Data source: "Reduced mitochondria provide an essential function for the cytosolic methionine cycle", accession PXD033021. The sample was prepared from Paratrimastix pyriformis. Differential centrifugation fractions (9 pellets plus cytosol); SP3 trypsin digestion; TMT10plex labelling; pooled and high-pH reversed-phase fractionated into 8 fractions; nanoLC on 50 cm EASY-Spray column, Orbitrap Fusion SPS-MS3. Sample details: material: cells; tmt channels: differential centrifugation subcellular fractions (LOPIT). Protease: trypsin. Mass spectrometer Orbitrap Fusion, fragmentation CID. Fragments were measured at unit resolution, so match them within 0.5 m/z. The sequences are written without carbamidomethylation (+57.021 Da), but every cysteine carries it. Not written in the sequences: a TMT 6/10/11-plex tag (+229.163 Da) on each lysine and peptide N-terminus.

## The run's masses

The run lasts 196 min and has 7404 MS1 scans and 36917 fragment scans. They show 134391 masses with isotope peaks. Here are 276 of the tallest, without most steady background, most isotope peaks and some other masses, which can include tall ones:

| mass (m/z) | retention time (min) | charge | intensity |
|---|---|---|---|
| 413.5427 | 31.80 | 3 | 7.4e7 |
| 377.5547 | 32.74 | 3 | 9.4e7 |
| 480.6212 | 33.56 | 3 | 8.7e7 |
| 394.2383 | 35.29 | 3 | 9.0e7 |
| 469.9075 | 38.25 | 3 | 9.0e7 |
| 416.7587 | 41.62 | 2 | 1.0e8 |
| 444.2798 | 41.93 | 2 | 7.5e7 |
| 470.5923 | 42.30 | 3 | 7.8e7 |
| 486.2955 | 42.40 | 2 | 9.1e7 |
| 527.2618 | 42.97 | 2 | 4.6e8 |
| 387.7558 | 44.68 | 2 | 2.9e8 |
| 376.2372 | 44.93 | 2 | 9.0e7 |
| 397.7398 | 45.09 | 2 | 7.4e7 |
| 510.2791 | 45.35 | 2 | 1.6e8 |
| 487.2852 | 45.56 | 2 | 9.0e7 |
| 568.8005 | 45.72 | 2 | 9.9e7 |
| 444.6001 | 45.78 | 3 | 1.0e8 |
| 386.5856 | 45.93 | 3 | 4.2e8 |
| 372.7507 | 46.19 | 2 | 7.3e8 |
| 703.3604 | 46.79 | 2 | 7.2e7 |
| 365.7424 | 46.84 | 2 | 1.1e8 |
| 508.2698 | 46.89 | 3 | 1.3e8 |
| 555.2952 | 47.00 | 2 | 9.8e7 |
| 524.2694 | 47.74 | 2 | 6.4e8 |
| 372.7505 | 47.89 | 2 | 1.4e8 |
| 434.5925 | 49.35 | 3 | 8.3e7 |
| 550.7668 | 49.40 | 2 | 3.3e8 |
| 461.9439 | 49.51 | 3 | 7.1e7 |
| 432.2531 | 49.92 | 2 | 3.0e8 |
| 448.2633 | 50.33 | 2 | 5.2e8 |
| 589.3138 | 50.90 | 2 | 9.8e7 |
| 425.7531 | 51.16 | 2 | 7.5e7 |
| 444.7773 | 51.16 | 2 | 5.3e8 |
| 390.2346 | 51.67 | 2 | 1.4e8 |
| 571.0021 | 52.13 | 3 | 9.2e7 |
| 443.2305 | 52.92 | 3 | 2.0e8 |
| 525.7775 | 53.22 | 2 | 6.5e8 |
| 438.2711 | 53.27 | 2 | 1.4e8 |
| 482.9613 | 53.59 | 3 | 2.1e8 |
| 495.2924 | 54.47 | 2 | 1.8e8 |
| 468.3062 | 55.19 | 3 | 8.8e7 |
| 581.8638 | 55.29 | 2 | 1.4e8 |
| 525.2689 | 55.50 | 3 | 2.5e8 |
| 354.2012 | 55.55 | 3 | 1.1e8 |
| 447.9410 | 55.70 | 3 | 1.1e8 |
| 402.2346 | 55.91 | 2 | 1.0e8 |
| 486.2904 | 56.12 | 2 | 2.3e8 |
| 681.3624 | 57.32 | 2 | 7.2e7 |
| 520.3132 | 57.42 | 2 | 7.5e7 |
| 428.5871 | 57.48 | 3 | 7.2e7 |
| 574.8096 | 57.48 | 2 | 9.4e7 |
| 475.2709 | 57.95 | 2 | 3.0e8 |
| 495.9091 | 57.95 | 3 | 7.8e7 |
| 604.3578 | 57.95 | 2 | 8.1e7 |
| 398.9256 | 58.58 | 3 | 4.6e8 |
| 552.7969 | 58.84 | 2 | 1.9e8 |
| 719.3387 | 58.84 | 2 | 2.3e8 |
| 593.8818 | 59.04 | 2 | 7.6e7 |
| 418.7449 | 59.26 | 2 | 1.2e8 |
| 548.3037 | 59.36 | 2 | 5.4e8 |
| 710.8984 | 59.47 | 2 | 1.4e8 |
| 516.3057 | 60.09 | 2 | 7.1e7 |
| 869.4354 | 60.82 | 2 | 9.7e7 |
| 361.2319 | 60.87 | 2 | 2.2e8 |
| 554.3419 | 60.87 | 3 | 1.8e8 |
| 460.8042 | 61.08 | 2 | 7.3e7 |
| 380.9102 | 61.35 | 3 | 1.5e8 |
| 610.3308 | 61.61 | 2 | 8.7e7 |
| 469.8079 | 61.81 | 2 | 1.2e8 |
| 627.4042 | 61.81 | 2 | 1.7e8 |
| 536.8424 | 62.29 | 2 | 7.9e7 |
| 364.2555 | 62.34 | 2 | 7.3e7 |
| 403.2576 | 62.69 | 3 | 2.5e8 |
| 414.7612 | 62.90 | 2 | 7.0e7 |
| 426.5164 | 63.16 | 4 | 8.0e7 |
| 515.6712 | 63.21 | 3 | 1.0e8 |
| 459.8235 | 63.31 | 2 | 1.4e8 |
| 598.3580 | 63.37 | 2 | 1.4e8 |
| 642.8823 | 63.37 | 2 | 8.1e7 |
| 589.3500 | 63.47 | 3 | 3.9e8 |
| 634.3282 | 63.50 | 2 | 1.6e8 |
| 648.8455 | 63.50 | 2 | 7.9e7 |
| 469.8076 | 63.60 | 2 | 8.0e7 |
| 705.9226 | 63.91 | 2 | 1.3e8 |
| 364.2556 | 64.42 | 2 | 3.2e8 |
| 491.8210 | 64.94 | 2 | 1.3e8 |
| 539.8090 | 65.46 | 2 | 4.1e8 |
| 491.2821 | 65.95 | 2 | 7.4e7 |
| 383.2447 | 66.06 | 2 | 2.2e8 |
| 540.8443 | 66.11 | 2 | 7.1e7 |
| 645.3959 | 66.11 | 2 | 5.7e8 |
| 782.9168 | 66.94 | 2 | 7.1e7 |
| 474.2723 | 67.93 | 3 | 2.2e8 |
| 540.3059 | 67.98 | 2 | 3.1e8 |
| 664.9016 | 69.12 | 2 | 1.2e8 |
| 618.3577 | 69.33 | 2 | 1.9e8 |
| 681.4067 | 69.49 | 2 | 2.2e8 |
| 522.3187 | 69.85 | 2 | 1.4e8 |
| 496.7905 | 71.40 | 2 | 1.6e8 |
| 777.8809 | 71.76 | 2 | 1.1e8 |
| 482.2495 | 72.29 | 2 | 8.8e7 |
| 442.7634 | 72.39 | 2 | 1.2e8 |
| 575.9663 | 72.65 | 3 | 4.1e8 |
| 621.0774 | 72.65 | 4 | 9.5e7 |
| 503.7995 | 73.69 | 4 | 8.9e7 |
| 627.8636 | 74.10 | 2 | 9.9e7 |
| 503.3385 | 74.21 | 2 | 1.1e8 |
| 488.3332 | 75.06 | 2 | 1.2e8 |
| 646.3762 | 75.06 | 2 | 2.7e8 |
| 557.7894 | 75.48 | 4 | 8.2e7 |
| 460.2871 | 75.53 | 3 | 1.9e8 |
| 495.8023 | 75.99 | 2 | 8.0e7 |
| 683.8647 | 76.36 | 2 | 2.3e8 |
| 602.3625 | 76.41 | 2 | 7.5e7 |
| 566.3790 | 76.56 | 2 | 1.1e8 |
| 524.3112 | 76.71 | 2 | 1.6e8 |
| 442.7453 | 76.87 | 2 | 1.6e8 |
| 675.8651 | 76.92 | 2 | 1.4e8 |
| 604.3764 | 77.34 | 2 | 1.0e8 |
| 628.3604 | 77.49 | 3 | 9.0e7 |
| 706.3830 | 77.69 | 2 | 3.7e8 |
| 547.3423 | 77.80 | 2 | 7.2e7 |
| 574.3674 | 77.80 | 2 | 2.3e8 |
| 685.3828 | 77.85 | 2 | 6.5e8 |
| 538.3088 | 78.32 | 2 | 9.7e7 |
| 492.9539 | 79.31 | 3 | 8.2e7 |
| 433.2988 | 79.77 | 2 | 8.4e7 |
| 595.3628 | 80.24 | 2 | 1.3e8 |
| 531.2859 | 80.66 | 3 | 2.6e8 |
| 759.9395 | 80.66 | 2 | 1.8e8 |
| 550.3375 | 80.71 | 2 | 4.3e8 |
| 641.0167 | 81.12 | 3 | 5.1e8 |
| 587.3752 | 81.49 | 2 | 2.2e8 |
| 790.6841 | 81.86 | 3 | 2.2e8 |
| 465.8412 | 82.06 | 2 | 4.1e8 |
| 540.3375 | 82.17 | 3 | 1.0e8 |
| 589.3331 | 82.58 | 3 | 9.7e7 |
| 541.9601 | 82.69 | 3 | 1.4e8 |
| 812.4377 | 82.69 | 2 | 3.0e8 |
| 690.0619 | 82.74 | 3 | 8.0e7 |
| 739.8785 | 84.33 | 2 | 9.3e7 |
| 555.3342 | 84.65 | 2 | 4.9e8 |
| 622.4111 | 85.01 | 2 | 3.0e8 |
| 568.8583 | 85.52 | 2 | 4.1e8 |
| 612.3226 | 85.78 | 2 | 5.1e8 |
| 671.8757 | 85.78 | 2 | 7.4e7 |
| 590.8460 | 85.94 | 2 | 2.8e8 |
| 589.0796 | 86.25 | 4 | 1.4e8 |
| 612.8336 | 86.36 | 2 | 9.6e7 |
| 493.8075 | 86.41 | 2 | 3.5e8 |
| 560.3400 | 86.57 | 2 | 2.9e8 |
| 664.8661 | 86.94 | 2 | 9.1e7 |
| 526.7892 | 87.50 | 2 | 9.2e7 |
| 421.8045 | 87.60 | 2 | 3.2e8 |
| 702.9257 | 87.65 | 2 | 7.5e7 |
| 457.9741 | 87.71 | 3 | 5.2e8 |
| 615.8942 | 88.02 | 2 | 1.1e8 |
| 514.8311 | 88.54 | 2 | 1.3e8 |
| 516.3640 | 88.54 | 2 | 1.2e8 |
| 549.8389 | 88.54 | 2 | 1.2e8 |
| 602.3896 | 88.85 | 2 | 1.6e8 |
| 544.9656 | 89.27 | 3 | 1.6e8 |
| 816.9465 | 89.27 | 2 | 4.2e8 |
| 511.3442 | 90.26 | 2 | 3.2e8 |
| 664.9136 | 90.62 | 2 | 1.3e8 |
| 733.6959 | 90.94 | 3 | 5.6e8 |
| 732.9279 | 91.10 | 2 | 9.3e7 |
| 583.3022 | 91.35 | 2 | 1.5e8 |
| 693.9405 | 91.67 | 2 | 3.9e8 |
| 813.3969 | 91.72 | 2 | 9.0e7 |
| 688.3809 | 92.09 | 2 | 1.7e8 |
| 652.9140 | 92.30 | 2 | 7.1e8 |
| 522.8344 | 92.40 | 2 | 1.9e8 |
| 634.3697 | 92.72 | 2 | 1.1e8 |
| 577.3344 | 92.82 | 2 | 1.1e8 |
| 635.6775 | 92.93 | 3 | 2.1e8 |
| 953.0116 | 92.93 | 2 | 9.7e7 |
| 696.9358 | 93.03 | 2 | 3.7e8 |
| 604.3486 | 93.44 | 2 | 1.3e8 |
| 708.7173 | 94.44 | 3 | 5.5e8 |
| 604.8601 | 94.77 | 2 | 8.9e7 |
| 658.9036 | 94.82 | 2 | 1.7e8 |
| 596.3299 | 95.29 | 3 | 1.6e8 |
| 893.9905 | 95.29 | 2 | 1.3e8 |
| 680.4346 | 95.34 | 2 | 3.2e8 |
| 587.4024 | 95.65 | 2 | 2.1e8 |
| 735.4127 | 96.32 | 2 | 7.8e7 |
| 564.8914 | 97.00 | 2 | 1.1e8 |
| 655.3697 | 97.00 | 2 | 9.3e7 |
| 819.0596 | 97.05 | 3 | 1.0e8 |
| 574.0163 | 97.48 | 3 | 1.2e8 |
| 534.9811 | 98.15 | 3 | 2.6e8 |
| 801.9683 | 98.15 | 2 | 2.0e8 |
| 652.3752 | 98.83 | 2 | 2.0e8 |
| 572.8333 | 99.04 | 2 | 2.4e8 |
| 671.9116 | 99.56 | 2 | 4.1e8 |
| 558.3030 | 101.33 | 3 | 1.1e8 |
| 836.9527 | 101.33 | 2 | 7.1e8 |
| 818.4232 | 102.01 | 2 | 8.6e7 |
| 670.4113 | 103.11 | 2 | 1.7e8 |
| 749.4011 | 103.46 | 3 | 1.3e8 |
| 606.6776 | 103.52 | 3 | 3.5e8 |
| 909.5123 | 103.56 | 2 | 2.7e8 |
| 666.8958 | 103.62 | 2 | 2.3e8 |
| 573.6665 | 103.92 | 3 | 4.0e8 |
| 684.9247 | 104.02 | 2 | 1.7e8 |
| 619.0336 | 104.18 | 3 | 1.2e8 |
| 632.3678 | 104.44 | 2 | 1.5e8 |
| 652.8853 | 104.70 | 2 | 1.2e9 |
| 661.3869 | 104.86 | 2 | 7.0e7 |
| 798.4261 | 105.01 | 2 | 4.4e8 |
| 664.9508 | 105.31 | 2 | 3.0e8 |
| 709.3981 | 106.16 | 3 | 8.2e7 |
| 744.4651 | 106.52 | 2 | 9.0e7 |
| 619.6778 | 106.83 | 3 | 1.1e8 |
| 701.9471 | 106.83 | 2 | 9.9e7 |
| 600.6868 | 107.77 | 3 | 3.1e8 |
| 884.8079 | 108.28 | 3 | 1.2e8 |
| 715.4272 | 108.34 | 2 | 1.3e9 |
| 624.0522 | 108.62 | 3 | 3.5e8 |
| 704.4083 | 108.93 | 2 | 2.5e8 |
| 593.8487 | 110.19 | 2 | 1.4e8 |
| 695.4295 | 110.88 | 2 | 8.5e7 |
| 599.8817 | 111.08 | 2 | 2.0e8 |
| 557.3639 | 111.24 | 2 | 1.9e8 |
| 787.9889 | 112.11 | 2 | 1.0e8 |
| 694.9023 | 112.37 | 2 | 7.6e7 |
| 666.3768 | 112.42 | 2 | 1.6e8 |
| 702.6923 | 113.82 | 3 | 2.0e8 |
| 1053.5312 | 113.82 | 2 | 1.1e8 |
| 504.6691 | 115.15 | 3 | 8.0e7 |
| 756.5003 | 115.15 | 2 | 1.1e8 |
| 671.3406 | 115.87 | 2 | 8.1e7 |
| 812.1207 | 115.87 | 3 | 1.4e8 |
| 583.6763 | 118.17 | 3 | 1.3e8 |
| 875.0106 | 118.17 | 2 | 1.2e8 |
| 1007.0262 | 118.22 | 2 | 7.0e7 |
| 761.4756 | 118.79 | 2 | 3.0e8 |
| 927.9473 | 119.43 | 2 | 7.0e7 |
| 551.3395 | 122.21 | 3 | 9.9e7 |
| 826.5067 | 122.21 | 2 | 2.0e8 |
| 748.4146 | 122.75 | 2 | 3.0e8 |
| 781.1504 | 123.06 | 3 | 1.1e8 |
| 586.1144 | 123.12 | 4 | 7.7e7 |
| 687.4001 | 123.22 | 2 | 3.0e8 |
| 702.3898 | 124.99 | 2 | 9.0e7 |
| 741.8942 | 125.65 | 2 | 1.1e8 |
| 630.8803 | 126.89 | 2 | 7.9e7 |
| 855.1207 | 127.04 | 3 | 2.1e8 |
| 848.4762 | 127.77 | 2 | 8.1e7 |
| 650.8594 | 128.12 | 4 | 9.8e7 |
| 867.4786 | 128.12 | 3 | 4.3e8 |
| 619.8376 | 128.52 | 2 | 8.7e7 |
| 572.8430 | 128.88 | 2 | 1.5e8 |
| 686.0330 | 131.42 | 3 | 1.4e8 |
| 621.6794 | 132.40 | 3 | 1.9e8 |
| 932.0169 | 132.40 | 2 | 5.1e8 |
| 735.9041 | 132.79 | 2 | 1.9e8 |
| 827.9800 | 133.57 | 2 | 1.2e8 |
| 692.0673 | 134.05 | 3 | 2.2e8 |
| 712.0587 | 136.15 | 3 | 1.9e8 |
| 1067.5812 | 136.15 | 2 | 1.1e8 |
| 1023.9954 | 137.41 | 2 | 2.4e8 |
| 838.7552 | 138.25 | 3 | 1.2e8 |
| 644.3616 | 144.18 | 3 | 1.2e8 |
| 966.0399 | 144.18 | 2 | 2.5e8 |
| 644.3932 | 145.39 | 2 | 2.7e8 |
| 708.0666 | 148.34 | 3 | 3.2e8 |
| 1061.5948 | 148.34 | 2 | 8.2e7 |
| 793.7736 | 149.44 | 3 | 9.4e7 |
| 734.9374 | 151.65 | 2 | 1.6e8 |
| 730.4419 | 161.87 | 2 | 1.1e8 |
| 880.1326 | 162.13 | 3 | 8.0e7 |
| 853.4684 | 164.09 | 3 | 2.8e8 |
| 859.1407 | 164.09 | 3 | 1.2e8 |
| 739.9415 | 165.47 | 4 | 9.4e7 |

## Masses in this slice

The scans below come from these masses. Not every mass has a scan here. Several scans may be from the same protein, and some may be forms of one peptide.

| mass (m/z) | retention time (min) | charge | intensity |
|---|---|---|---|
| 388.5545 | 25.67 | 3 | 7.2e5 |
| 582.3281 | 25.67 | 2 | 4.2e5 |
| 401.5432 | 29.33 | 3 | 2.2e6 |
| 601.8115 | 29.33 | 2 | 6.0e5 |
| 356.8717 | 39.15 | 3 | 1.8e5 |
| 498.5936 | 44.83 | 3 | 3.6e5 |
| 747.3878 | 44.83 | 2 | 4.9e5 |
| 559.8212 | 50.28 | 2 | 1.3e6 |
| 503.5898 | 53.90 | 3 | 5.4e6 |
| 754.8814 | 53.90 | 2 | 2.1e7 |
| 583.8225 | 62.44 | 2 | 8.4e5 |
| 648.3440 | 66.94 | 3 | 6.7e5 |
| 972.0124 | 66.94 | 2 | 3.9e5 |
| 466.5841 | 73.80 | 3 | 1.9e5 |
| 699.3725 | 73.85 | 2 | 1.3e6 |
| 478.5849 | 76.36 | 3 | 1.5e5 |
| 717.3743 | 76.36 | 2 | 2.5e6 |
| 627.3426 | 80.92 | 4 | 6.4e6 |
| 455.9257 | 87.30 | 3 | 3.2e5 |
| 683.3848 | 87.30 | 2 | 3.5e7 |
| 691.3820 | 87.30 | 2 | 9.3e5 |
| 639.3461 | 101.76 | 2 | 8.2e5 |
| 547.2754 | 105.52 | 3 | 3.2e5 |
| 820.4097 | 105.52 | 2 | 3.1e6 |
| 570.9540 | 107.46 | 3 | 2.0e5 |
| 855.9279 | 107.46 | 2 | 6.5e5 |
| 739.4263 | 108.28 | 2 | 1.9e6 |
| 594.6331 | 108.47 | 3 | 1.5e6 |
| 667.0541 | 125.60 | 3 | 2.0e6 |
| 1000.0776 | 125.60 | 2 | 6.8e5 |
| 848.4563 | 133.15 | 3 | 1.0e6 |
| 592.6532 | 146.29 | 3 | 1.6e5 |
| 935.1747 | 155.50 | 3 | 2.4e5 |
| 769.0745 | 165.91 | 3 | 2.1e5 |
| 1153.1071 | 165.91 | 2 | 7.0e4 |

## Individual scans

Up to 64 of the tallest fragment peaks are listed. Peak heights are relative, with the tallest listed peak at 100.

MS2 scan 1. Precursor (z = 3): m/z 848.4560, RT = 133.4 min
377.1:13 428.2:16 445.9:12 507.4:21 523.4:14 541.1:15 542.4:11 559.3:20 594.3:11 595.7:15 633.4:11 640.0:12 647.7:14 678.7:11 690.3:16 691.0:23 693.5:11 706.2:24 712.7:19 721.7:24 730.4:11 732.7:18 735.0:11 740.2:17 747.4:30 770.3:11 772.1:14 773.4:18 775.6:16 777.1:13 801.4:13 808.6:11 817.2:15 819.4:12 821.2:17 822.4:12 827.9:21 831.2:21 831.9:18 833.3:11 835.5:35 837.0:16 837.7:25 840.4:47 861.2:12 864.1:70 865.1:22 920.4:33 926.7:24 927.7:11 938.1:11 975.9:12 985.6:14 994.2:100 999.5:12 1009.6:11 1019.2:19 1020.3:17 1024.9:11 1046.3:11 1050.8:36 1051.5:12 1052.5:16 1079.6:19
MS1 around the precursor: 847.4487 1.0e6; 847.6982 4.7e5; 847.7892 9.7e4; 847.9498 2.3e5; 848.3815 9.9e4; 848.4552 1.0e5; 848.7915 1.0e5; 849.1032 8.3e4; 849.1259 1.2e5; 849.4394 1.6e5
Ion assignments:
mz,ion
523.4,y2 +FK
594.3,y3 +A
693.5,y4 +V
808.6,y5 +D
1051.5,y8 +GEG
773.4,y12 2+
747.4,b11 2+
775.6,b12 2+ +G
840.4,b13 2+ +E
First choice: VAGWEILHEDIGEGDVAFK [0.75]

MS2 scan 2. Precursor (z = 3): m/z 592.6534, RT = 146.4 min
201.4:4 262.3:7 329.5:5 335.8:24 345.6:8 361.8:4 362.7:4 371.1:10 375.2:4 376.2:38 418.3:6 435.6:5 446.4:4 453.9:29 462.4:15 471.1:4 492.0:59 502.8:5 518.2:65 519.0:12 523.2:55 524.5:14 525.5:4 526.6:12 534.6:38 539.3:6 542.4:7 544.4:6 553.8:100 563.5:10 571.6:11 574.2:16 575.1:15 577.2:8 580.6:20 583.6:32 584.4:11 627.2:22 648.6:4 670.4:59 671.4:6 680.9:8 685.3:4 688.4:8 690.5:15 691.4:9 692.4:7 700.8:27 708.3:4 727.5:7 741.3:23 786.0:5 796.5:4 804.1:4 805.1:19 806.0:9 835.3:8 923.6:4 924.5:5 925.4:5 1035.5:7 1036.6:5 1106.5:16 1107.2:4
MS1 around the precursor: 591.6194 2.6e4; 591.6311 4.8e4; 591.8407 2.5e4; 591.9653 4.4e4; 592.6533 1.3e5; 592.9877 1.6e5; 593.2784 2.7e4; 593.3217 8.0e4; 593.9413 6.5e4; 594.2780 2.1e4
Ion assignments:
mz,ion
376.2,y1 +K
523.2,y2 +M(+15.99)
262.3,y2 2+
670.4,y3 +F
335.8,y3 2+
741.3,y4 +A
371.1,y4 2+
435.6,y5 2+ +E
688.4,b4
835.3,b5 +F
418.3,b5 2+
453.9,b6 2+ +A
1035.5,b7 +E
518.2,b7 2+
1106.5,b8 +A
553.8,b8 2+
627.2,b9 2+ +F
700.8,b10 2+ +M(+15.99)
462.4,y6-H2O 2+
671.4,y3 isotope
1036.6,b7 isotope
First choice: VPFDFAEAFM(+15.99)K [0.99]

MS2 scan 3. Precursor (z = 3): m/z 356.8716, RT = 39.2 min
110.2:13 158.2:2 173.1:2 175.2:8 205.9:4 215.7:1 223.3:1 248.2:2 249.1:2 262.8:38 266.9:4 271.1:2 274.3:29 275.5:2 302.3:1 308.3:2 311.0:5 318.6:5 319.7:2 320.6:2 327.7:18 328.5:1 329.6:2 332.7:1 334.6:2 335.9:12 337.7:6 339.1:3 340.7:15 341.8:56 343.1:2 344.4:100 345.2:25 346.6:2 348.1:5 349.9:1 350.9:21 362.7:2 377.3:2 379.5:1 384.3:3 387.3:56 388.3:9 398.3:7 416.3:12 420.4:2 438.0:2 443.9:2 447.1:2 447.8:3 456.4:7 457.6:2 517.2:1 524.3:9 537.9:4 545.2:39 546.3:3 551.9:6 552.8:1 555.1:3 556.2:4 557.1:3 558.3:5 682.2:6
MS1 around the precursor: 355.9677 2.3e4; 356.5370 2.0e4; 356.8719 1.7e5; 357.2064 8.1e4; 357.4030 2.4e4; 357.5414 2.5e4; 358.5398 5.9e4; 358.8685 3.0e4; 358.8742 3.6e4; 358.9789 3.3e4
Ion assignments:
mz,ion
175.2,y1 +R
274.3,y2 +V
387.3,y3 +I
524.3,y4 +H
262.8,y4 2+
362.7,y6 2+ +AE
416.3,b2 +DA
545.2,b3 +E
341.8,b4 2+ +H
447.8,b6 2+ +IV
350.9,precursor-H2O 3+
110.2,imm(H)
546.3,b3 isotope
First choice: DAEHIVR [0.99]

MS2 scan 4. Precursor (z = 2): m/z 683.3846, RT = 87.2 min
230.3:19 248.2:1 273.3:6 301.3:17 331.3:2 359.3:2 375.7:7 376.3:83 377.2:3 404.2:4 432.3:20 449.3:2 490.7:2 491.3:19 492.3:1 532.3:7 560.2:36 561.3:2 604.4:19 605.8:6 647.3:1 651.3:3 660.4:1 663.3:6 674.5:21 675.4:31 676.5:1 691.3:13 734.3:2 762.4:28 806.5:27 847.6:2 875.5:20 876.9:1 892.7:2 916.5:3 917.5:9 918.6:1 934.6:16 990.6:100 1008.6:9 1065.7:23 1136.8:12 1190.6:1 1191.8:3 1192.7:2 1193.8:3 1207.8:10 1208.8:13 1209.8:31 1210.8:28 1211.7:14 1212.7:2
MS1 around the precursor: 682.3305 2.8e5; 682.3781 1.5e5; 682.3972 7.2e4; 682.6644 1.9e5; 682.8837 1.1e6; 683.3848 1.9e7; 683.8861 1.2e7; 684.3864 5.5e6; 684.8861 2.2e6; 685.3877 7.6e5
Ion assignments:
mz,ion
376.3,y1 +K
491.3,y2 +D
604.4,y3 +I
675.4,y4 +A
806.5,y5 +M
934.6,y6 +Q
1065.7,y7 +M
301.3,b1 +A
432.3,b2 +M
560.2,b3 +Q
691.3,b4 +M
762.4,b5 +A
875.5,b6 +I
990.6,b7 +D
359.3,y1-NH3
916.5,y6-H2O
917.5,y6-NH3
273.3,a1
404.2,a2
532.3,a3
663.3,a4
674.5,precursor-H2O 2+
377.2,y1 isotope
492.3,y2 isotope
561.3,b3 isotope
676.5,y4 isotope
918.6,y6-NH3 isotope
First choice: AMQMAIDK [0.99]

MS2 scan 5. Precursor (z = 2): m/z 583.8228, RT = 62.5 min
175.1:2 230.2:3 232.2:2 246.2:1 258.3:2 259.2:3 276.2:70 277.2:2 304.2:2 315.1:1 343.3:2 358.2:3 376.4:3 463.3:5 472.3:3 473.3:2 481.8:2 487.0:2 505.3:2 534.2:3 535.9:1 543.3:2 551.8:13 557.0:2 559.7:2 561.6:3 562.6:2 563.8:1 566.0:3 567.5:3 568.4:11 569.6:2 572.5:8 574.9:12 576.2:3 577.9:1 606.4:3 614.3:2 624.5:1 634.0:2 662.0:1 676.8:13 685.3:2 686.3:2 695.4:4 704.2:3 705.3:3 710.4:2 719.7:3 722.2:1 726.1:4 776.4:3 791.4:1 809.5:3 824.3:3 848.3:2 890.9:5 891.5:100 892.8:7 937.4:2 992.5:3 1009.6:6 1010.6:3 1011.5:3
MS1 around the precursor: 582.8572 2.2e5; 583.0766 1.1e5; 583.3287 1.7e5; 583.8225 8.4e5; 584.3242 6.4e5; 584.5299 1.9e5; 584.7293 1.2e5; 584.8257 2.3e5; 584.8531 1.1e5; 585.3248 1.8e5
Ion assignments:
mz,ion
695.4,y7
824.3,y8 +E
472.3,b2 +LE
543.3,b3 +A
685.3,b5 +AA
848.3,b6 +Y
992.5,b8 +GS
606.4,y6-H2O
574.9,precursor-H2O 2+
First choice: LEAAAYGSR [0.90]

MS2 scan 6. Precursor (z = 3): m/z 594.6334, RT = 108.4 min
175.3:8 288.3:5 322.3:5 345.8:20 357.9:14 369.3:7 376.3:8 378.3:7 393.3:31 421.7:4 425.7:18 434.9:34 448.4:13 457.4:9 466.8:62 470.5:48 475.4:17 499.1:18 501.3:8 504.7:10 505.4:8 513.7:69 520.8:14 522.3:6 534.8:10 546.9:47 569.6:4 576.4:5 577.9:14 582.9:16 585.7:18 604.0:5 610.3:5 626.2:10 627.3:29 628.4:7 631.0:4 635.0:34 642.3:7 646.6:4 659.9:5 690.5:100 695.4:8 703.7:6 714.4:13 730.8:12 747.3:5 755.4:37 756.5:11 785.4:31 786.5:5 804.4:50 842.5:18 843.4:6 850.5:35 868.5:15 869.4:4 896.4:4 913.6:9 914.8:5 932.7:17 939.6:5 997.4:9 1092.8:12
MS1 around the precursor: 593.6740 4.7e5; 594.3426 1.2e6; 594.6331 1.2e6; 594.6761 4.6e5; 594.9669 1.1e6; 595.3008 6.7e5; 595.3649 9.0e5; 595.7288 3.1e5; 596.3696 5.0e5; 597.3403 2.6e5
Ion assignments:
mz,ion
175.3,y1 +R
322.3,y2 +F
393.3,y3 +A
522.3,y4 +E
690.5,y6 +PA
345.8,y6 2+
850.5,y7 +C
425.7,y7 2+
997.4,y8 +F
534.8,y9 2+ +A
585.7,b4
714.4,b5 +E
357.9,b5 2+
785.4,b6 +A
932.7,b7 +F
466.8,b7 2+
1092.8,b8 +C
546.9,b8 2+
631.0,b10 2+ +PA
695.4,b11 2+ +E
730.8,b12 2+ +A
804.4,b13 2+ +F
376.3,y3-NH3
505.4,y4-NH3
576.4,y5-NH3
786.5,b6 isotope
First choice: AANVEAFCPAEAFR [0.99]

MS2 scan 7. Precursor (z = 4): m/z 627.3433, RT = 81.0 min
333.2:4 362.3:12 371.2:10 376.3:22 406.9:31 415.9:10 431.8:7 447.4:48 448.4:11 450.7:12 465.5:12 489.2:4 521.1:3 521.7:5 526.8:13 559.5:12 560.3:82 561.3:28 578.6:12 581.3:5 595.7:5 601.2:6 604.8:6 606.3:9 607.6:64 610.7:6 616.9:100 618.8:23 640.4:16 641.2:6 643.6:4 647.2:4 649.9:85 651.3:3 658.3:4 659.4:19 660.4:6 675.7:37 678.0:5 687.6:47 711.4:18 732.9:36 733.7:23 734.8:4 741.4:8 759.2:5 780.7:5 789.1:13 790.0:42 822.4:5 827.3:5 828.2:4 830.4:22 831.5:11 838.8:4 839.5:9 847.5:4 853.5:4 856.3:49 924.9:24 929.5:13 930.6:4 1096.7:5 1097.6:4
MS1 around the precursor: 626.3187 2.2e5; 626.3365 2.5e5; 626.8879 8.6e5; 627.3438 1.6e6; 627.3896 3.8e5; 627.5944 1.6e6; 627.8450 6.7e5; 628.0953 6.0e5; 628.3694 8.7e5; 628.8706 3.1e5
Ion assignments:
mz,ion
376.3,y1 +K
447.4,y2 +A
560.3,y3 +I
659.4,y4 +V
853.5,y6 +GH
578.6,y9 2+ +NGM
675.7,y11 2+ +GH
450.7,y11 3+
732.9,y12 2+ +D
526.8,y13 3+ +I
838.8,y14 2+ +V
658.3,b4
759.2,b5 +T
830.4,b6 +A
415.9,b6 2+
929.5,b7 +V
607.6,b10 2+ +IDG
827.3,b14 2+
856.3,b15 2+ +G
649.9,b17 3+ +HV
687.6,b18 3+ +I
741.4,b5-H2O
616.9,b16 3+ or y16 3+
924.9,y16 2+ or b16 2+
448.4,y2 isotope
561.3,y3 isotope
660.4,y4 isotope
831.5,b6 isotope
930.6,b7 isotope
First choice: ETPTTAVIDGHNGMGHVIAK [0.99]

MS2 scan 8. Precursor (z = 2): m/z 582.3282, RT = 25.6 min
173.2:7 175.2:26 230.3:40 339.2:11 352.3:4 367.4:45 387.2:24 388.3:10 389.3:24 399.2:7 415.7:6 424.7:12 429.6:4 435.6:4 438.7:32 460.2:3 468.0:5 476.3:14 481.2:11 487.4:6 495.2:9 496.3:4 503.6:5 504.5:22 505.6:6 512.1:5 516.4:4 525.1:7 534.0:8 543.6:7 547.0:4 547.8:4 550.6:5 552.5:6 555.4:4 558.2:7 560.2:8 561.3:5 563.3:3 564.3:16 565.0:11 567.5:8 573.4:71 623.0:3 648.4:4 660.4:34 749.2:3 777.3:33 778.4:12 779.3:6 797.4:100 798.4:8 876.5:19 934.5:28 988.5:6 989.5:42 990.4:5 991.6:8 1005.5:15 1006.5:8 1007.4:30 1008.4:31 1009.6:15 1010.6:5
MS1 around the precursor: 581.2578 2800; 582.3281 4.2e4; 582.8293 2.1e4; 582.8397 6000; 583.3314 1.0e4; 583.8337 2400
Ion assignments:
mz,ion
175.2,y1 +R
387.2,y3 +VL
516.4,y4 +E
660.4,y6 +SG
797.4,y7 +H
399.2,y7 2+
367.4,b1 +H
504.5,b2 +H
648.4,b4 +SG
777.3,b5 +E
389.3,b5 2+
876.5,b6 +V
438.7,b6 2+
989.5,b7 +L
555.4,y5-H2O
339.2,a1
476.3,a2
563.3,a3
505.6,b2 isotope
778.4,b5 isotope
798.4,y7 isotope
990.4,b7 isotope
First choice: HHSGEVLR [0.99]

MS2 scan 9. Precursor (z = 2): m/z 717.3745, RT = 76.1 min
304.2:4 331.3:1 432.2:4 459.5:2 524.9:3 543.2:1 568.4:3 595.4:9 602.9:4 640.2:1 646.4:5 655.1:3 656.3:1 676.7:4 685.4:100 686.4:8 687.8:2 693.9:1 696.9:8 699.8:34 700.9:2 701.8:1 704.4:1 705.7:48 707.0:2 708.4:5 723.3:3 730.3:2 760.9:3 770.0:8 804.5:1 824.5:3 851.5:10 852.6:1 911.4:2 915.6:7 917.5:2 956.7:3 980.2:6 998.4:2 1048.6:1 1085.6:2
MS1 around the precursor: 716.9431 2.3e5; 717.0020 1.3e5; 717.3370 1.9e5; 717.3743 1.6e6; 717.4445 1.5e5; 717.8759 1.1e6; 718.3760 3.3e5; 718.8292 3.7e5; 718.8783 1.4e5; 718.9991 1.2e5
Ion assignments:
mz,ion
730.3,y6
708.4,precursor-H2O 2+
First choice: TM(+15.99)PEGWVVNR [0.90]

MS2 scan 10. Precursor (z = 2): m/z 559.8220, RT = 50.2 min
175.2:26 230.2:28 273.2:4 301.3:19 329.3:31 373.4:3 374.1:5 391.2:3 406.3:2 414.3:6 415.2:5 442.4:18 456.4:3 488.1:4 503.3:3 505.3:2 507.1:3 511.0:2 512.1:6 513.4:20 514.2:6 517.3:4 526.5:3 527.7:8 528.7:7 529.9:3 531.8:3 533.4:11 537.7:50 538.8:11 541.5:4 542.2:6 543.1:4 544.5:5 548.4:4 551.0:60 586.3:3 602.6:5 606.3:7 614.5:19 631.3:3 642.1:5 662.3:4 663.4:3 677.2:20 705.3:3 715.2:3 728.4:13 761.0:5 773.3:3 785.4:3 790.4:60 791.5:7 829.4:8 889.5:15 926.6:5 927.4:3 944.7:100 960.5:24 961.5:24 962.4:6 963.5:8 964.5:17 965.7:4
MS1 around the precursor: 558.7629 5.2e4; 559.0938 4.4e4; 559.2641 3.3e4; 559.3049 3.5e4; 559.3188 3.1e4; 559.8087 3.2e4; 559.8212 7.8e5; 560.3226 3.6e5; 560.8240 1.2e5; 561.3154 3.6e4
Ion assignments:
mz,ion
175.2,y1 +R
391.2,y3 +TD
505.3,y4 +N
606.3,y5 +T
677.2,y6 +A
790.4,y7 +I
329.3,b1 +V
442.4,b2 +I
513.4,b3 +A
614.5,b4 +T
728.4,b5 +N
944.7,b7 +TD
273.2,y2-NH3
926.6,b7-H2O
301.3,a1
414.3,a2
551.0,precursor-H2O 2+
791.5,y7 isotope
First choice: VIATNTDR [0.99]

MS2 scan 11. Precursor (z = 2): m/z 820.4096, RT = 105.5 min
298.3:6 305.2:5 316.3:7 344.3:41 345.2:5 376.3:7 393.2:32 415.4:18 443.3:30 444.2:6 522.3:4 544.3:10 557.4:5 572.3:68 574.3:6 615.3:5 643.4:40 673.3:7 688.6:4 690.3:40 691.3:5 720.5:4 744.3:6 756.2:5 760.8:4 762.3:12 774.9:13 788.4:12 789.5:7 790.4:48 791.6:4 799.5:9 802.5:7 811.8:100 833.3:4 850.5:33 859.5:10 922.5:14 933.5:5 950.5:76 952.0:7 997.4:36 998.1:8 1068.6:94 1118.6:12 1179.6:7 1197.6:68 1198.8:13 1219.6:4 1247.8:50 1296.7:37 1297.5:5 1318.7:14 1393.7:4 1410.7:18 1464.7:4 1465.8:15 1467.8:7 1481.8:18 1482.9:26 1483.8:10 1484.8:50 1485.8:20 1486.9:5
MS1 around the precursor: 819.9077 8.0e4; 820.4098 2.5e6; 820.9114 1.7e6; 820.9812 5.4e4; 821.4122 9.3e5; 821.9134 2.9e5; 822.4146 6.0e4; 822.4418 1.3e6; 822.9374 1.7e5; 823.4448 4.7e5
Relative to scan 6, this peptide measures about 142.07 Da lighter. Recurring here: that scan's y3, y4, y6, y7 and y8. Shifted by that mass: scan 6's b4 to 443.3 (b2 here), b5 to 572.3 (b3 here), b6 to 643.4 (b4 here), b7 to 790.4 (b5 here), b8 to 950.5 (b6 here).
Ion assignments:
mz,ion
393.2,y3 +AFR
522.3,y4 +E
690.3,y6 +PA
850.5,y7 +C
997.4,y8 +F
1068.6,y9 +A
1197.6,y10 +E
1296.7,y11 +V
344.3,b1 +N
443.3,b2 +V
572.3,b3 +E
643.4,b4 +A
790.4,b5 +F
950.5,b6 +C
1118.6,b8 +PA
1247.8,b9 +E
1318.7,b10 +A
1465.8,b11 +F
305.2,y2-NH3
376.3,y3-NH3
673.3,y6-NH3
833.3,y7-NH3
1179.6,y10-H2O
933.5,b6-NH3
316.3,a1
415.4,a2
544.3,a3
615.3,a4
922.5,a6
1219.6,a9
811.8,precursor-H2O 2+
444.2,b2 isotope
691.3,y6 isotope
791.6,b5 isotope
1198.8,y10 isotope
First choice: NVEAFCPAEAFR [0.99]

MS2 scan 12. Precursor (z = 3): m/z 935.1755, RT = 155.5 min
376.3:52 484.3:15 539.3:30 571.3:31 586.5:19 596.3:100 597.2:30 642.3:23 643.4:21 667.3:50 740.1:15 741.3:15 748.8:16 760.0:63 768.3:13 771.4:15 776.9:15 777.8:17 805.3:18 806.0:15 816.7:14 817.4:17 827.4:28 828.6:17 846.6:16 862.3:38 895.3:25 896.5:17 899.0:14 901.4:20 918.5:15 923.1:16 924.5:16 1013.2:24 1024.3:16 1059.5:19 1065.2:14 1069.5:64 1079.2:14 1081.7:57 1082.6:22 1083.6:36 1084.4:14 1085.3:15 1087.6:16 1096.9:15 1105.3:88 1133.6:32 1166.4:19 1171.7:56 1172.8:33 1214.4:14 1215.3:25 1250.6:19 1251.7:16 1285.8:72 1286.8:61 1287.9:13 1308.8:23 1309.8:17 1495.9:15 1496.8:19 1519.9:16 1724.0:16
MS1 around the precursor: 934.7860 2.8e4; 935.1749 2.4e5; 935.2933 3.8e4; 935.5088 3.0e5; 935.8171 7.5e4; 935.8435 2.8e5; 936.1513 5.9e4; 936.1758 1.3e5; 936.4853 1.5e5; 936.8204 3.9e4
Ion assignments:
mz,ion
376.3,y1 +K
539.3,y2 +Y
596.3,y3 +G
667.3,y4 +A
895.3,y6 +DL
1024.3,y7 +E
1308.8,y11
760.0,y13 2+ +PL
817.4,y14 2+ +N
571.3,b3 +DLI
642.3,b4 +A
827.4,b6 +GQ
1171.7,b9 +CAL
1285.8,b10 +N
1495.9,b12 +PL
748.8,b12 2+
776.9,b13 2+ +G
805.3,b14 2+ +G
862.3,b15 2+ +L
1069.5,b19 2+
1133.6,b21 2+ +AG
1214.4,b22 2+ +Y
1081.7,y8 or y19 2+
597.2,y3 isotope
896.5,y6 isotope
1172.8,b9 isotope
1286.8,b10 isotope
1309.8,y11 isotope
First choice: DLIAGQCALNPLGGLGEDLAGYK [0.99]

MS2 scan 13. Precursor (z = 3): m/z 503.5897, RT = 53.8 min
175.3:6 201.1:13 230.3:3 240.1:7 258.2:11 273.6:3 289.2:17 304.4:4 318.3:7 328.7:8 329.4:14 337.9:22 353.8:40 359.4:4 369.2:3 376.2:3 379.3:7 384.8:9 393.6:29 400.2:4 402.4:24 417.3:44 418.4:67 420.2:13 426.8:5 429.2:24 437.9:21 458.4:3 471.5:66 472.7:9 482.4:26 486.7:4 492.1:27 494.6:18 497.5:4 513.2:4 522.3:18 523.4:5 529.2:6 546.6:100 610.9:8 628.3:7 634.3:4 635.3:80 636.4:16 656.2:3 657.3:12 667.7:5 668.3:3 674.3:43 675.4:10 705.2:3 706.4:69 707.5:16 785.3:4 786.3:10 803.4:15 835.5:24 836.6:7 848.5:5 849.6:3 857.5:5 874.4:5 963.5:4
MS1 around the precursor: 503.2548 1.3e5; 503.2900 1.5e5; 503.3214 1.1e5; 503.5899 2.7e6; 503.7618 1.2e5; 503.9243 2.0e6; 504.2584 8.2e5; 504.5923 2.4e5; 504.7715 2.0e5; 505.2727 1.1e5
Ion assignments:
mz,ion
175.3,y1 +R
289.2,y2 +N
417.3,y3 +Q
273.6,y4 2+ +E
674.3,y5 +Q
337.9,y5 2+
803.4,y6 +E
402.4,y6 2+
874.4,y7 +A
437.9,y7 2+
494.6,y8 2+ +I
522.3,b2 +EY
635.3,b3 +I
706.4,b4 +A
353.8,b4 2+
835.5,b5 +E
418.4,b5 2+
963.5,b6 +Q
482.4,b6 2+
546.6,b7 2+ +E
610.9,b8 2+ +Q
400.2,y3-NH3
529.2,y4-NH3
657.3,y5-NH3
328.7,y5-H2O 2+
523.4,b2 isotope
636.4,b3 isotope
675.4,y5 isotope
707.5,b4 isotope
836.6,b5 isotope
First choice: EYIAEQEQNR [0.99]

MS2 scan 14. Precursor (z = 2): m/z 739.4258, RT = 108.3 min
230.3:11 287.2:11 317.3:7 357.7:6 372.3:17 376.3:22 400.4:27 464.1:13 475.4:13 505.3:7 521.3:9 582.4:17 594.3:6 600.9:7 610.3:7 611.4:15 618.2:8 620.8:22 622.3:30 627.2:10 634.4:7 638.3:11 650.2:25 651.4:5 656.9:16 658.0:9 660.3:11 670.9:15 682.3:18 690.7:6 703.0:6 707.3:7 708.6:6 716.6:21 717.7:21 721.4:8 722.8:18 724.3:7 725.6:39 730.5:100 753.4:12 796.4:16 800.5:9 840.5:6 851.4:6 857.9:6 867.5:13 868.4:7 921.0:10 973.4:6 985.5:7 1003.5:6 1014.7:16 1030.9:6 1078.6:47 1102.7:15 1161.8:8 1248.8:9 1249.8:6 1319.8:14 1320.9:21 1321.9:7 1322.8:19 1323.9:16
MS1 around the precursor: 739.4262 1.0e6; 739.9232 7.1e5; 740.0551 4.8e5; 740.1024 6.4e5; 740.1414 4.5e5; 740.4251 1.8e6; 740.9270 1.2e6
Ion assignments:
mz,ion
376.3,y1 +K
475.4,y2 +V
638.3,y3 +Y
725.6,y4 +S
796.4,y5 +A
867.5,y6 +A
1014.7,y7 +F
1161.8,y8 +F
317.3,b1 +S
464.1,b2 +F
611.4,b3 +F
682.3,b4 +A
753.4,b5 +A
840.5,b6 +S
1003.5,b7 +Y
1102.7,b8 +V
707.3,y4-H2O
594.3,b3-NH3
985.5,b7-H2O
730.5,precursor-H2O 2+
868.4,y6 isotope
First choice: SFFAASYVK [0.99]

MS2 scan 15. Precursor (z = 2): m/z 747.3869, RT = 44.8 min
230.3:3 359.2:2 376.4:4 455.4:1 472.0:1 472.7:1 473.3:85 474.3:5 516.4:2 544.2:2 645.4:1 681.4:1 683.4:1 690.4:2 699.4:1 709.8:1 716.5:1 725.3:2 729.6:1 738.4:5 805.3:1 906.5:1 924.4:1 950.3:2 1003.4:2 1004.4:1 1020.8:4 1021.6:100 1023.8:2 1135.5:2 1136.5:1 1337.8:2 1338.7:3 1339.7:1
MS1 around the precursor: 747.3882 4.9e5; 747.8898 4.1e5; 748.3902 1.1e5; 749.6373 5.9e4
Ion assignments:
mz,ion
376.4,y1 +K
473.3,y2 +P
950.3,y6
1135.5,y8 +GQ
645.4,b4
1021.6,b7 +CTD
738.4,precursor-H2O 2+
474.3,y2 isotope
1136.5,y8 isotope
First choice: EGQTCTDPK [0.99]

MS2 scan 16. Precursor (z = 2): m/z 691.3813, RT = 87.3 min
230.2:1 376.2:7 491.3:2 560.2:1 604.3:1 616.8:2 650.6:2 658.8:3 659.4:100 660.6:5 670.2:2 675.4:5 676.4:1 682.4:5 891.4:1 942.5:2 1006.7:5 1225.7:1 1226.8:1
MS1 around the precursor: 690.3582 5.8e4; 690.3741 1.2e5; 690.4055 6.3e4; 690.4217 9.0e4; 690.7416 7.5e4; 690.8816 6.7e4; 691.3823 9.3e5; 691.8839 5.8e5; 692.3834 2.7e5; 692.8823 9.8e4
Compared with scan 4, the neutral mass is about 15.99 Da heavier. Shared peaks include scan 4's b3, y1, y2, y3 and y4. Moved by the same mass: scan 4's b6 to 891.4.
Ion assignments:
mz,ion
376.2,y1 +K
491.3,y2 +D
604.3,y3 +I
675.4,y4 +A
560.2,b3 +AMQ
891.4,b6 +M(+15.99)AI
682.4,precursor-H2O 2+
676.4,y4 isotope
First choice: AMQM(+15.99)AIDK [0.90] or AM(+15.99)QMAIDK [0.05]
Localization is not certain.

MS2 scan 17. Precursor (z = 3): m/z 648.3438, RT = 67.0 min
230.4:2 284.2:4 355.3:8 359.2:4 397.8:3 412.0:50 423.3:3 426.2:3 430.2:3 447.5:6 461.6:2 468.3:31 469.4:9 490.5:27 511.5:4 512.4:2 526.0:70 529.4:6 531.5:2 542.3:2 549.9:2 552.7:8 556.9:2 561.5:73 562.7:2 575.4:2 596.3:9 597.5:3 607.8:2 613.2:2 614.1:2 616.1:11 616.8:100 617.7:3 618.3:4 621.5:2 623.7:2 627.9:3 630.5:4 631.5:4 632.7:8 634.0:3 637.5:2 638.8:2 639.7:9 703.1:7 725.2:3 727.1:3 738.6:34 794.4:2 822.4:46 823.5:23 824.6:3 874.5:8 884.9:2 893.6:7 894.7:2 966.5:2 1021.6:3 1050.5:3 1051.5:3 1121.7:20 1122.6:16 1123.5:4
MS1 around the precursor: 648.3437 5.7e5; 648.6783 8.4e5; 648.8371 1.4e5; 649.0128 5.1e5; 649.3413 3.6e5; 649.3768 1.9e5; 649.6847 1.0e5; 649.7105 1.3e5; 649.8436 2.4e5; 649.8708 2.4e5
Ion assignments:
mz,ion
468.3,y4
596.3,y6 +GA
822.4,y8 +PE
412.0,y8 2+
893.6,y9 +A
447.5,y9 2+
1021.6,y11 +GA
511.5,y11 2+
575.4,y12 2+ +Q
794.4,b5
490.5,b7 2+ +QG
1050.5,b8 +A
526.0,b8 2+
1121.7,b9 +A
561.5,b9 2+
703.1,b12 2+ +PEG
738.6,b13 2+ +A
542.3,b3-H2O
469.4,y4 isotope
597.5,y6 isotope
823.5,y8 isotope
894.7,y9 isotope
1122.6,b9 isotope
First choice: QTTAYQGAAPEGAPPVR [0.99]

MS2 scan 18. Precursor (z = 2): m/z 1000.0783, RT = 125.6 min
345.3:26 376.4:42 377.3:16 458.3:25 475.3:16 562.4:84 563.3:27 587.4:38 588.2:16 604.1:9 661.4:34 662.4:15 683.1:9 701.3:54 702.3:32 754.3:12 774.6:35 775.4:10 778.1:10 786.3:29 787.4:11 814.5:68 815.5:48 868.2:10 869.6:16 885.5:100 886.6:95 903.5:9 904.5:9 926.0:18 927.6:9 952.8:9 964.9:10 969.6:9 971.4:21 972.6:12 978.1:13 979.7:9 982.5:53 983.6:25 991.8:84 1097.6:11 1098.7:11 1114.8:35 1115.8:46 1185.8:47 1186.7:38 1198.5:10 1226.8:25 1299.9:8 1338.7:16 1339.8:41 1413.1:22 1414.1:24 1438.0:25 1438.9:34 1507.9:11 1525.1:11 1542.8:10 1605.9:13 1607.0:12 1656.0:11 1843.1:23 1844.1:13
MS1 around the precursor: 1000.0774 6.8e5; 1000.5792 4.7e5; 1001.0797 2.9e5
Ion assignments:
mz,ion
376.4,y1 +K
475.3,y2 +V
562.4,y3 +S
661.4,y4 +V
774.6,y5 +L
903.5,y6 +E
1114.8,y8 +NP
1185.8,y9 +A
1413.1,y11 +NL
345.3,b1 +D
458.3,b2 +L
587.4,b3 +E
701.3,b4 +N
814.5,b5 +L
885.5,b6 +A
1338.7,b10
1438.0,b11 +V
1097.6,y8-NH3
1507.9,b12-NH3
1605.9,b13-H2O
563.3,y3 isotope
588.2,b3 isotope
662.4,y4 isotope
775.4,y5 isotope
1186.7,y9 isotope
First choice: DLENLANPELVSVK [0.99]

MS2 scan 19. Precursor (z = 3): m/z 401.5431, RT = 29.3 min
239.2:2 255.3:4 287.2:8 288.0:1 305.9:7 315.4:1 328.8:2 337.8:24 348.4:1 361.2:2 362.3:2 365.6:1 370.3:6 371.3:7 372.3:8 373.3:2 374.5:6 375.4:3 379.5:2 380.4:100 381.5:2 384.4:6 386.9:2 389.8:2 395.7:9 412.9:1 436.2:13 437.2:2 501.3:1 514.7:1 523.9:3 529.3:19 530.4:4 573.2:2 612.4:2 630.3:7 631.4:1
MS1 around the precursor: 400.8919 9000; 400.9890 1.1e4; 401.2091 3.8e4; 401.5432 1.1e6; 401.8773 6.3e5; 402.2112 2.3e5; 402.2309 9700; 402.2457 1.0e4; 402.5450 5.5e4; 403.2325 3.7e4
Ion assignments:
mz,ion
436.2,y4
337.8,y6 2+ +TH
529.3,b3 +GIE
630.3,b4 +T
384.4,b5 2+ +H
372.3,a2
395.7,precursor-H2O 3+
437.2,y4 isotope
530.4,b3 isotope
631.4,b4 isotope
First choice: GIETHGM(+15.99)GR [0.99]

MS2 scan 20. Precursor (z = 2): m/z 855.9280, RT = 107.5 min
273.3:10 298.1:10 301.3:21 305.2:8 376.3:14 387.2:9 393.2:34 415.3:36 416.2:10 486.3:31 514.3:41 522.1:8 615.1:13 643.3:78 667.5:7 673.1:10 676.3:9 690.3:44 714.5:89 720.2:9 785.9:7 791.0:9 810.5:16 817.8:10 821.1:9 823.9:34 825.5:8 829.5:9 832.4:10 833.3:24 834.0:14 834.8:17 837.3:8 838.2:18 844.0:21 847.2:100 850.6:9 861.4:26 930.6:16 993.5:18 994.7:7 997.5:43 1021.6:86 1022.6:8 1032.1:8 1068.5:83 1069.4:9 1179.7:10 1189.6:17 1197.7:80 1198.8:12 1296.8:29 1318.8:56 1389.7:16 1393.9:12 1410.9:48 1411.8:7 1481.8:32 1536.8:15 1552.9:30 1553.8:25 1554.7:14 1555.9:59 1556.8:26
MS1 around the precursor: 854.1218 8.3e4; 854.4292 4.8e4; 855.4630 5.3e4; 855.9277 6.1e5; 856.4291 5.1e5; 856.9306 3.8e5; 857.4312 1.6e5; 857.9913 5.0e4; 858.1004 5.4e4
Compared with scan 11, this peptide measures about 71.04 Da heavier. The peaks in common include that scan's y3, y4, y6, y7, y8, y9, y10 and y11. Moved by the same mass: scan 11's b1 to 415.3 (b2 here), b2 to 514.3 (b3 here), b3 to 643.3 (b4 here), b4 to 714.5 (b5 here), b5 to 861.4 (b6 here).
Ion assignments:
mz,ion
393.2,y3 +AFR
522.1,y4 +E
690.3,y6 +PA
850.6,y7 +C
997.5,y8 +F
1068.5,y9 +A
1197.7,y10 +E
1296.8,y11 +V
1410.9,y12 +N
301.3,b1 +A
415.3,b2 +N
514.3,b3 +V
643.3,b4 +E
714.5,b5 +A
861.4,b6 +F
1021.6,b7 +C
1189.6,b9 +PA
1318.8,b10 +E
1389.7,b11 +A
1536.8,b12 +F
305.2,y2-NH3
376.3,y3-NH3
832.4,y7-H2O
273.3,a1
387.2,a2
486.3,a3
993.5,a7
847.2,precursor-H2O 2+
416.2,b2 isotope
1022.6,b7 isotope
1069.4,y9 isotope
1198.8,y10 isotope
1411.8,y12 isotope
First choice: ANVEAFCPAEAFR [0.99]

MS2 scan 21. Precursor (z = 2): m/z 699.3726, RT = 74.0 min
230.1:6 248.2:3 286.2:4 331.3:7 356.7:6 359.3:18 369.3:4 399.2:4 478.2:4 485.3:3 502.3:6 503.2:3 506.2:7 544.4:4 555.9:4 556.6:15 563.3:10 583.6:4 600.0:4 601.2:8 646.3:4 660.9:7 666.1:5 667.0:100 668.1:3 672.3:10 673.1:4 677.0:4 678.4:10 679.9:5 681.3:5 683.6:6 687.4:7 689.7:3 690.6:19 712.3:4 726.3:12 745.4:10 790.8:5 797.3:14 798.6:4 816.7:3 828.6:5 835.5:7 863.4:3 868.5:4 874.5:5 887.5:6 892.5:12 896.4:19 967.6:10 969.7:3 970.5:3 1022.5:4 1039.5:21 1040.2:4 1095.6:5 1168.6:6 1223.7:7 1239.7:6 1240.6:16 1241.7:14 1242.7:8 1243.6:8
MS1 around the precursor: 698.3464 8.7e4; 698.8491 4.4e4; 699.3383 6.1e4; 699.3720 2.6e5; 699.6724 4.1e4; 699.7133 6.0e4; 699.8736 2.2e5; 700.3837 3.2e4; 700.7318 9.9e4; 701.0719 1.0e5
Ion assignments:
mz,ion
502.3,y4
601.2,y5 +V
672.3,y6 +A
835.5,y7 +Y
892.5,y8 +G
1039.5,y9 +F
359.3,b1 +E
506.2,b2 +F
563.3,b3 +G
726.3,b4 +Y
797.3,b5 +A
896.4,b6 +V
967.6,b7 +A
1095.6,b8 +Q
1223.7,b9 +Q
286.2,y2-NH3
1022.5,y9-NH3
331.3,a1
478.2,a2
868.5,a6
690.6,precursor-H2O 2+
First choice: EFGYAVAQQR [0.99]

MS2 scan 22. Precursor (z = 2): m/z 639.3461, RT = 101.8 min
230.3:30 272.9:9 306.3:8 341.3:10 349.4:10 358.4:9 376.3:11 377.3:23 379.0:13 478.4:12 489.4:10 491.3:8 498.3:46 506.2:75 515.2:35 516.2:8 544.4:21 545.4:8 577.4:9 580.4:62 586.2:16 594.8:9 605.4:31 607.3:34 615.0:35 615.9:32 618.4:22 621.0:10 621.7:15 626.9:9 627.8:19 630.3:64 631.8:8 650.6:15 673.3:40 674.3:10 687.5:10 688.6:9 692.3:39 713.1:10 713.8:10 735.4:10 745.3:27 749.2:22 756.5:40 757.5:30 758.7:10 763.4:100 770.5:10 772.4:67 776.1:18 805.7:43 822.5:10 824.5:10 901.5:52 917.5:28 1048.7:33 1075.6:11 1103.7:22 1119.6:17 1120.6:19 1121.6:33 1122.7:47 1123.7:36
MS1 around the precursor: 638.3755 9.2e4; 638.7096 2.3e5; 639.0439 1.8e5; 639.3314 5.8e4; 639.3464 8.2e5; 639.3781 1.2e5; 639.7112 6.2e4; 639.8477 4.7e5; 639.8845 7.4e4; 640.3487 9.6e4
Ion assignments:
mz,ion
515.2,y4
586.2,y5 +A
673.3,y6 +S
772.4,y7 +V
901.5,y8 +E
377.3,b1 +F
506.2,b2 +E
605.4,b3 +V
692.3,b4 +S
763.4,b5 +A
917.5,b7 +PG
577.4,a3
735.4,a5
630.3,precursor-H2O 2+
516.2,y4 isotope
674.3,y6 isotope
First choice: FEVSAPGWR [0.99]

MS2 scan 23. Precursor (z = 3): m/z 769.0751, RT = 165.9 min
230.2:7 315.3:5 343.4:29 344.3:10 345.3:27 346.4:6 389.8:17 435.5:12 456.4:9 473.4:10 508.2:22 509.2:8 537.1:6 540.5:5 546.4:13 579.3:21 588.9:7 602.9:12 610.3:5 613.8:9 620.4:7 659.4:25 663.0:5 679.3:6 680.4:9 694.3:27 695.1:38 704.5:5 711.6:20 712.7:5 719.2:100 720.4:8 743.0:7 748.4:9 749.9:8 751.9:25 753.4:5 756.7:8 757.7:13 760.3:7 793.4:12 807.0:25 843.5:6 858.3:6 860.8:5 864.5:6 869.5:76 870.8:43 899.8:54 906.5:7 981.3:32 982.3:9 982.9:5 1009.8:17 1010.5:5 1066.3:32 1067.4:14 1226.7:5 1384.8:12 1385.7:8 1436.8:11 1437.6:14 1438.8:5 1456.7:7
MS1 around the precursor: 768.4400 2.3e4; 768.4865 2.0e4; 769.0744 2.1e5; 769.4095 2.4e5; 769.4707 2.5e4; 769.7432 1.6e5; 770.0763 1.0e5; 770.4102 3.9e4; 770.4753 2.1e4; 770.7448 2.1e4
Ion assignments:
mz,ion
345.3,y3 +GIR
508.2,y4 +Y
579.3,y5 +A
694.3,y6 +D
793.4,y7 +V
906.5,y8 +L
1226.7,y10 +CC
613.8,y10 2+
1436.8,y12 +PL
719.2,y12 2+
343.4,b1 +I
610.3,b4 +PGL
869.5,b6 +CV
435.5,b6 2+
620.4,b9 2+ +PLC
756.7,b11 2+ +CL
899.8,b14 2+ +VDA
981.3,b15 2+ +Y
1009.8,b16 2+ +G
315.3,a1
1066.3,b17 2+ or y9
509.2,y4 isotope
First choice: IPGLCVPLCCLVDAYGIR [0.99]

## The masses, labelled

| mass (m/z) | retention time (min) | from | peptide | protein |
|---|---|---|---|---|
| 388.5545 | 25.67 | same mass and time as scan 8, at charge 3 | HHSGEVLR | Lactate dehydrogenase (A0ABQ8UGB2) |
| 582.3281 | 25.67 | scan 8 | HHSGEVLR | Lactate dehydrogenase (A0ABQ8UGB2) |
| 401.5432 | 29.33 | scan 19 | GIETHGM(+15.99)GR | Lactate dehydrogenase (A0ABQ8UGB2) |
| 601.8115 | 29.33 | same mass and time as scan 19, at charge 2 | GIETHGM(+15.99)GR | Lactate dehydrogenase (A0ABQ8UGB2) |
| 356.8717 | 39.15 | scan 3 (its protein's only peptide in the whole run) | DAEHIVR | C2HC/C3H-type domain-containing protein (A0ABQ8UDZ6) (rests on one peptide) |
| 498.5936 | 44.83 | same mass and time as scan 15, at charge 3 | EGQTCTDPK | Lactate dehydrogenase (A0ABQ8UGB2) |
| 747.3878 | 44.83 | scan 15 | EGQTCTDPK | Lactate dehydrogenase (A0ABQ8UGB2) |
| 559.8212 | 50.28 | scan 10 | VIATNTDR | folate gamma-glutamyl hydrolase (A0ABQ8U8L5) |
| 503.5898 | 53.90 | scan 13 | EYIAEQEQNR | Lactate dehydrogenase (A0ABQ8UGB2) |
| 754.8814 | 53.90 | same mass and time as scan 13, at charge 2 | EYIAEQEQNR | Lactate dehydrogenase (A0ABQ8UGB2) |
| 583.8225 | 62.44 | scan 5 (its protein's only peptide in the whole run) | LEAAAYGSR | Uncharacterized protein (A0ABQ8UN19) (rests on one peptide) |
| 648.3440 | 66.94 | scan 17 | QTTAYQGAAPEGAPPVR | Clu domain-containing protein (A0ABQ8UJD3) |
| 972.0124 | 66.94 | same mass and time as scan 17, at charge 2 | QTTAYQGAAPEGAPPVR | Clu domain-containing protein (A0ABQ8UJD3) |
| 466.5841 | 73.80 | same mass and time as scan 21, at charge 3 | EFGYAVAQQR | Clu domain-containing protein (A0ABQ8UJD3) |
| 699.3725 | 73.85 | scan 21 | EFGYAVAQQR | Clu domain-containing protein (A0ABQ8UJD3) |
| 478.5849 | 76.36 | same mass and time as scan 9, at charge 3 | TM(+15.99)PEGWVVNR | Lactate dehydrogenase (A0ABQ8UGB2) |
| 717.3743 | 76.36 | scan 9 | TM(+15.99)PEGWVVNR | Lactate dehydrogenase (A0ABQ8UGB2) |
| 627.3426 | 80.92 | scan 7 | ETPTTAVIDGHNGMGHVIAK | Lactate dehydrogenase (A0ABQ8UGB2) |
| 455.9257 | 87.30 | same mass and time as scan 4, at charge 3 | AMQMAIDK | Lactate dehydrogenase (A0ABQ8UGB2) |
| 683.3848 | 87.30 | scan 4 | AMQMAIDK | Lactate dehydrogenase (A0ABQ8UGB2) |
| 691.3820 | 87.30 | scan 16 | AMQM(+15.99)AIDK (site uncertain) | Lactate dehydrogenase (A0ABQ8UGB2) |
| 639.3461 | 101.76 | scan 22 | FEVSAPGWR | Deoxynucleoside triphosphate triphosphohydrolase SAMHD1 (A0ABQ8UY94) |
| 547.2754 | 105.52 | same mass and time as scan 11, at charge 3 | NVEAFCPAEAFR | Lactate dehydrogenase (A0ABQ8UGB2) |
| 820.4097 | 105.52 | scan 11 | NVEAFCPAEAFR | Lactate dehydrogenase (A0ABQ8UGB2) |
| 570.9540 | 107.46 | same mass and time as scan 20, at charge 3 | ANVEAFCPAEAFR | Lactate dehydrogenase (A0ABQ8UGB2) |
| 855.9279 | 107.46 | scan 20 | ANVEAFCPAEAFR | Lactate dehydrogenase (A0ABQ8UGB2) |
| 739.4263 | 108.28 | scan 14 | SFFAASYVK | folate gamma-glutamyl hydrolase (A0ABQ8U8L5) |
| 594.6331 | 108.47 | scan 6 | AANVEAFCPAEAFR | Lactate dehydrogenase (A0ABQ8UGB2) |
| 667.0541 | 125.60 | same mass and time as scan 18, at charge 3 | DLENLANPELVSVK | Clu domain-containing protein (A0ABQ8UJD3) |
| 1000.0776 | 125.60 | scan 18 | DLENLANPELVSVK | Clu domain-containing protein (A0ABQ8UJD3) |
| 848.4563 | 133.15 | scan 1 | VAGWEILHEDIGEGDVAFK (uncertain) | Clu domain-containing protein (A0ABQ8UJD3), if the peptide is right |
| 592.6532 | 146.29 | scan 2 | VPFDFAEAFM(+15.99)K | Lactate dehydrogenase (A0ABQ8UGB2) |
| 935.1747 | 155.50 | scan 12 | DLIAGQCALNPLGGLGEDLAGYK | Lactate dehydrogenase (A0ABQ8UGB2) |
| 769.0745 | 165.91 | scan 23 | IPGLCVPLCCLVDAYGIR | Clu domain-containing protein (A0ABQ8UJD3) |
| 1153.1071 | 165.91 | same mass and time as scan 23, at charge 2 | IPGLCVPLCCLVDAYGIR | Clu domain-containing protein (A0ABQ8UJD3) |

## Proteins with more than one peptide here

- Scans 2, 4, 6, 7, 8, 9, 11, 12, 13, 15, 16, 19 and 20: 12 peptides of Lactate dehydrogenase (PAPYR_7734, A0ABQ8UGB2). These scans cover residues 94-104, 131-139, 164-183, 185-192, 286-304, 309-331, 375-396 and 417-426 of its 1689 residues.
- Scans 10 and 14: 2 peptides of folate gamma-glutamyl hydrolase (PAPYR_10533, A0ABQ8U8L5). These scans cover residues 43-51 and 210-217 of its 452 residues.
- Scans 17, 18, 21 and 23: 4 peptides of Clu domain-containing protein (PAPYR_4620, A0ABQ8UJD3). These scans cover residues 804-817, 850-859, 1219-1235 and 1347-1364 of its 1784 residues. Scan 1 may belong here too.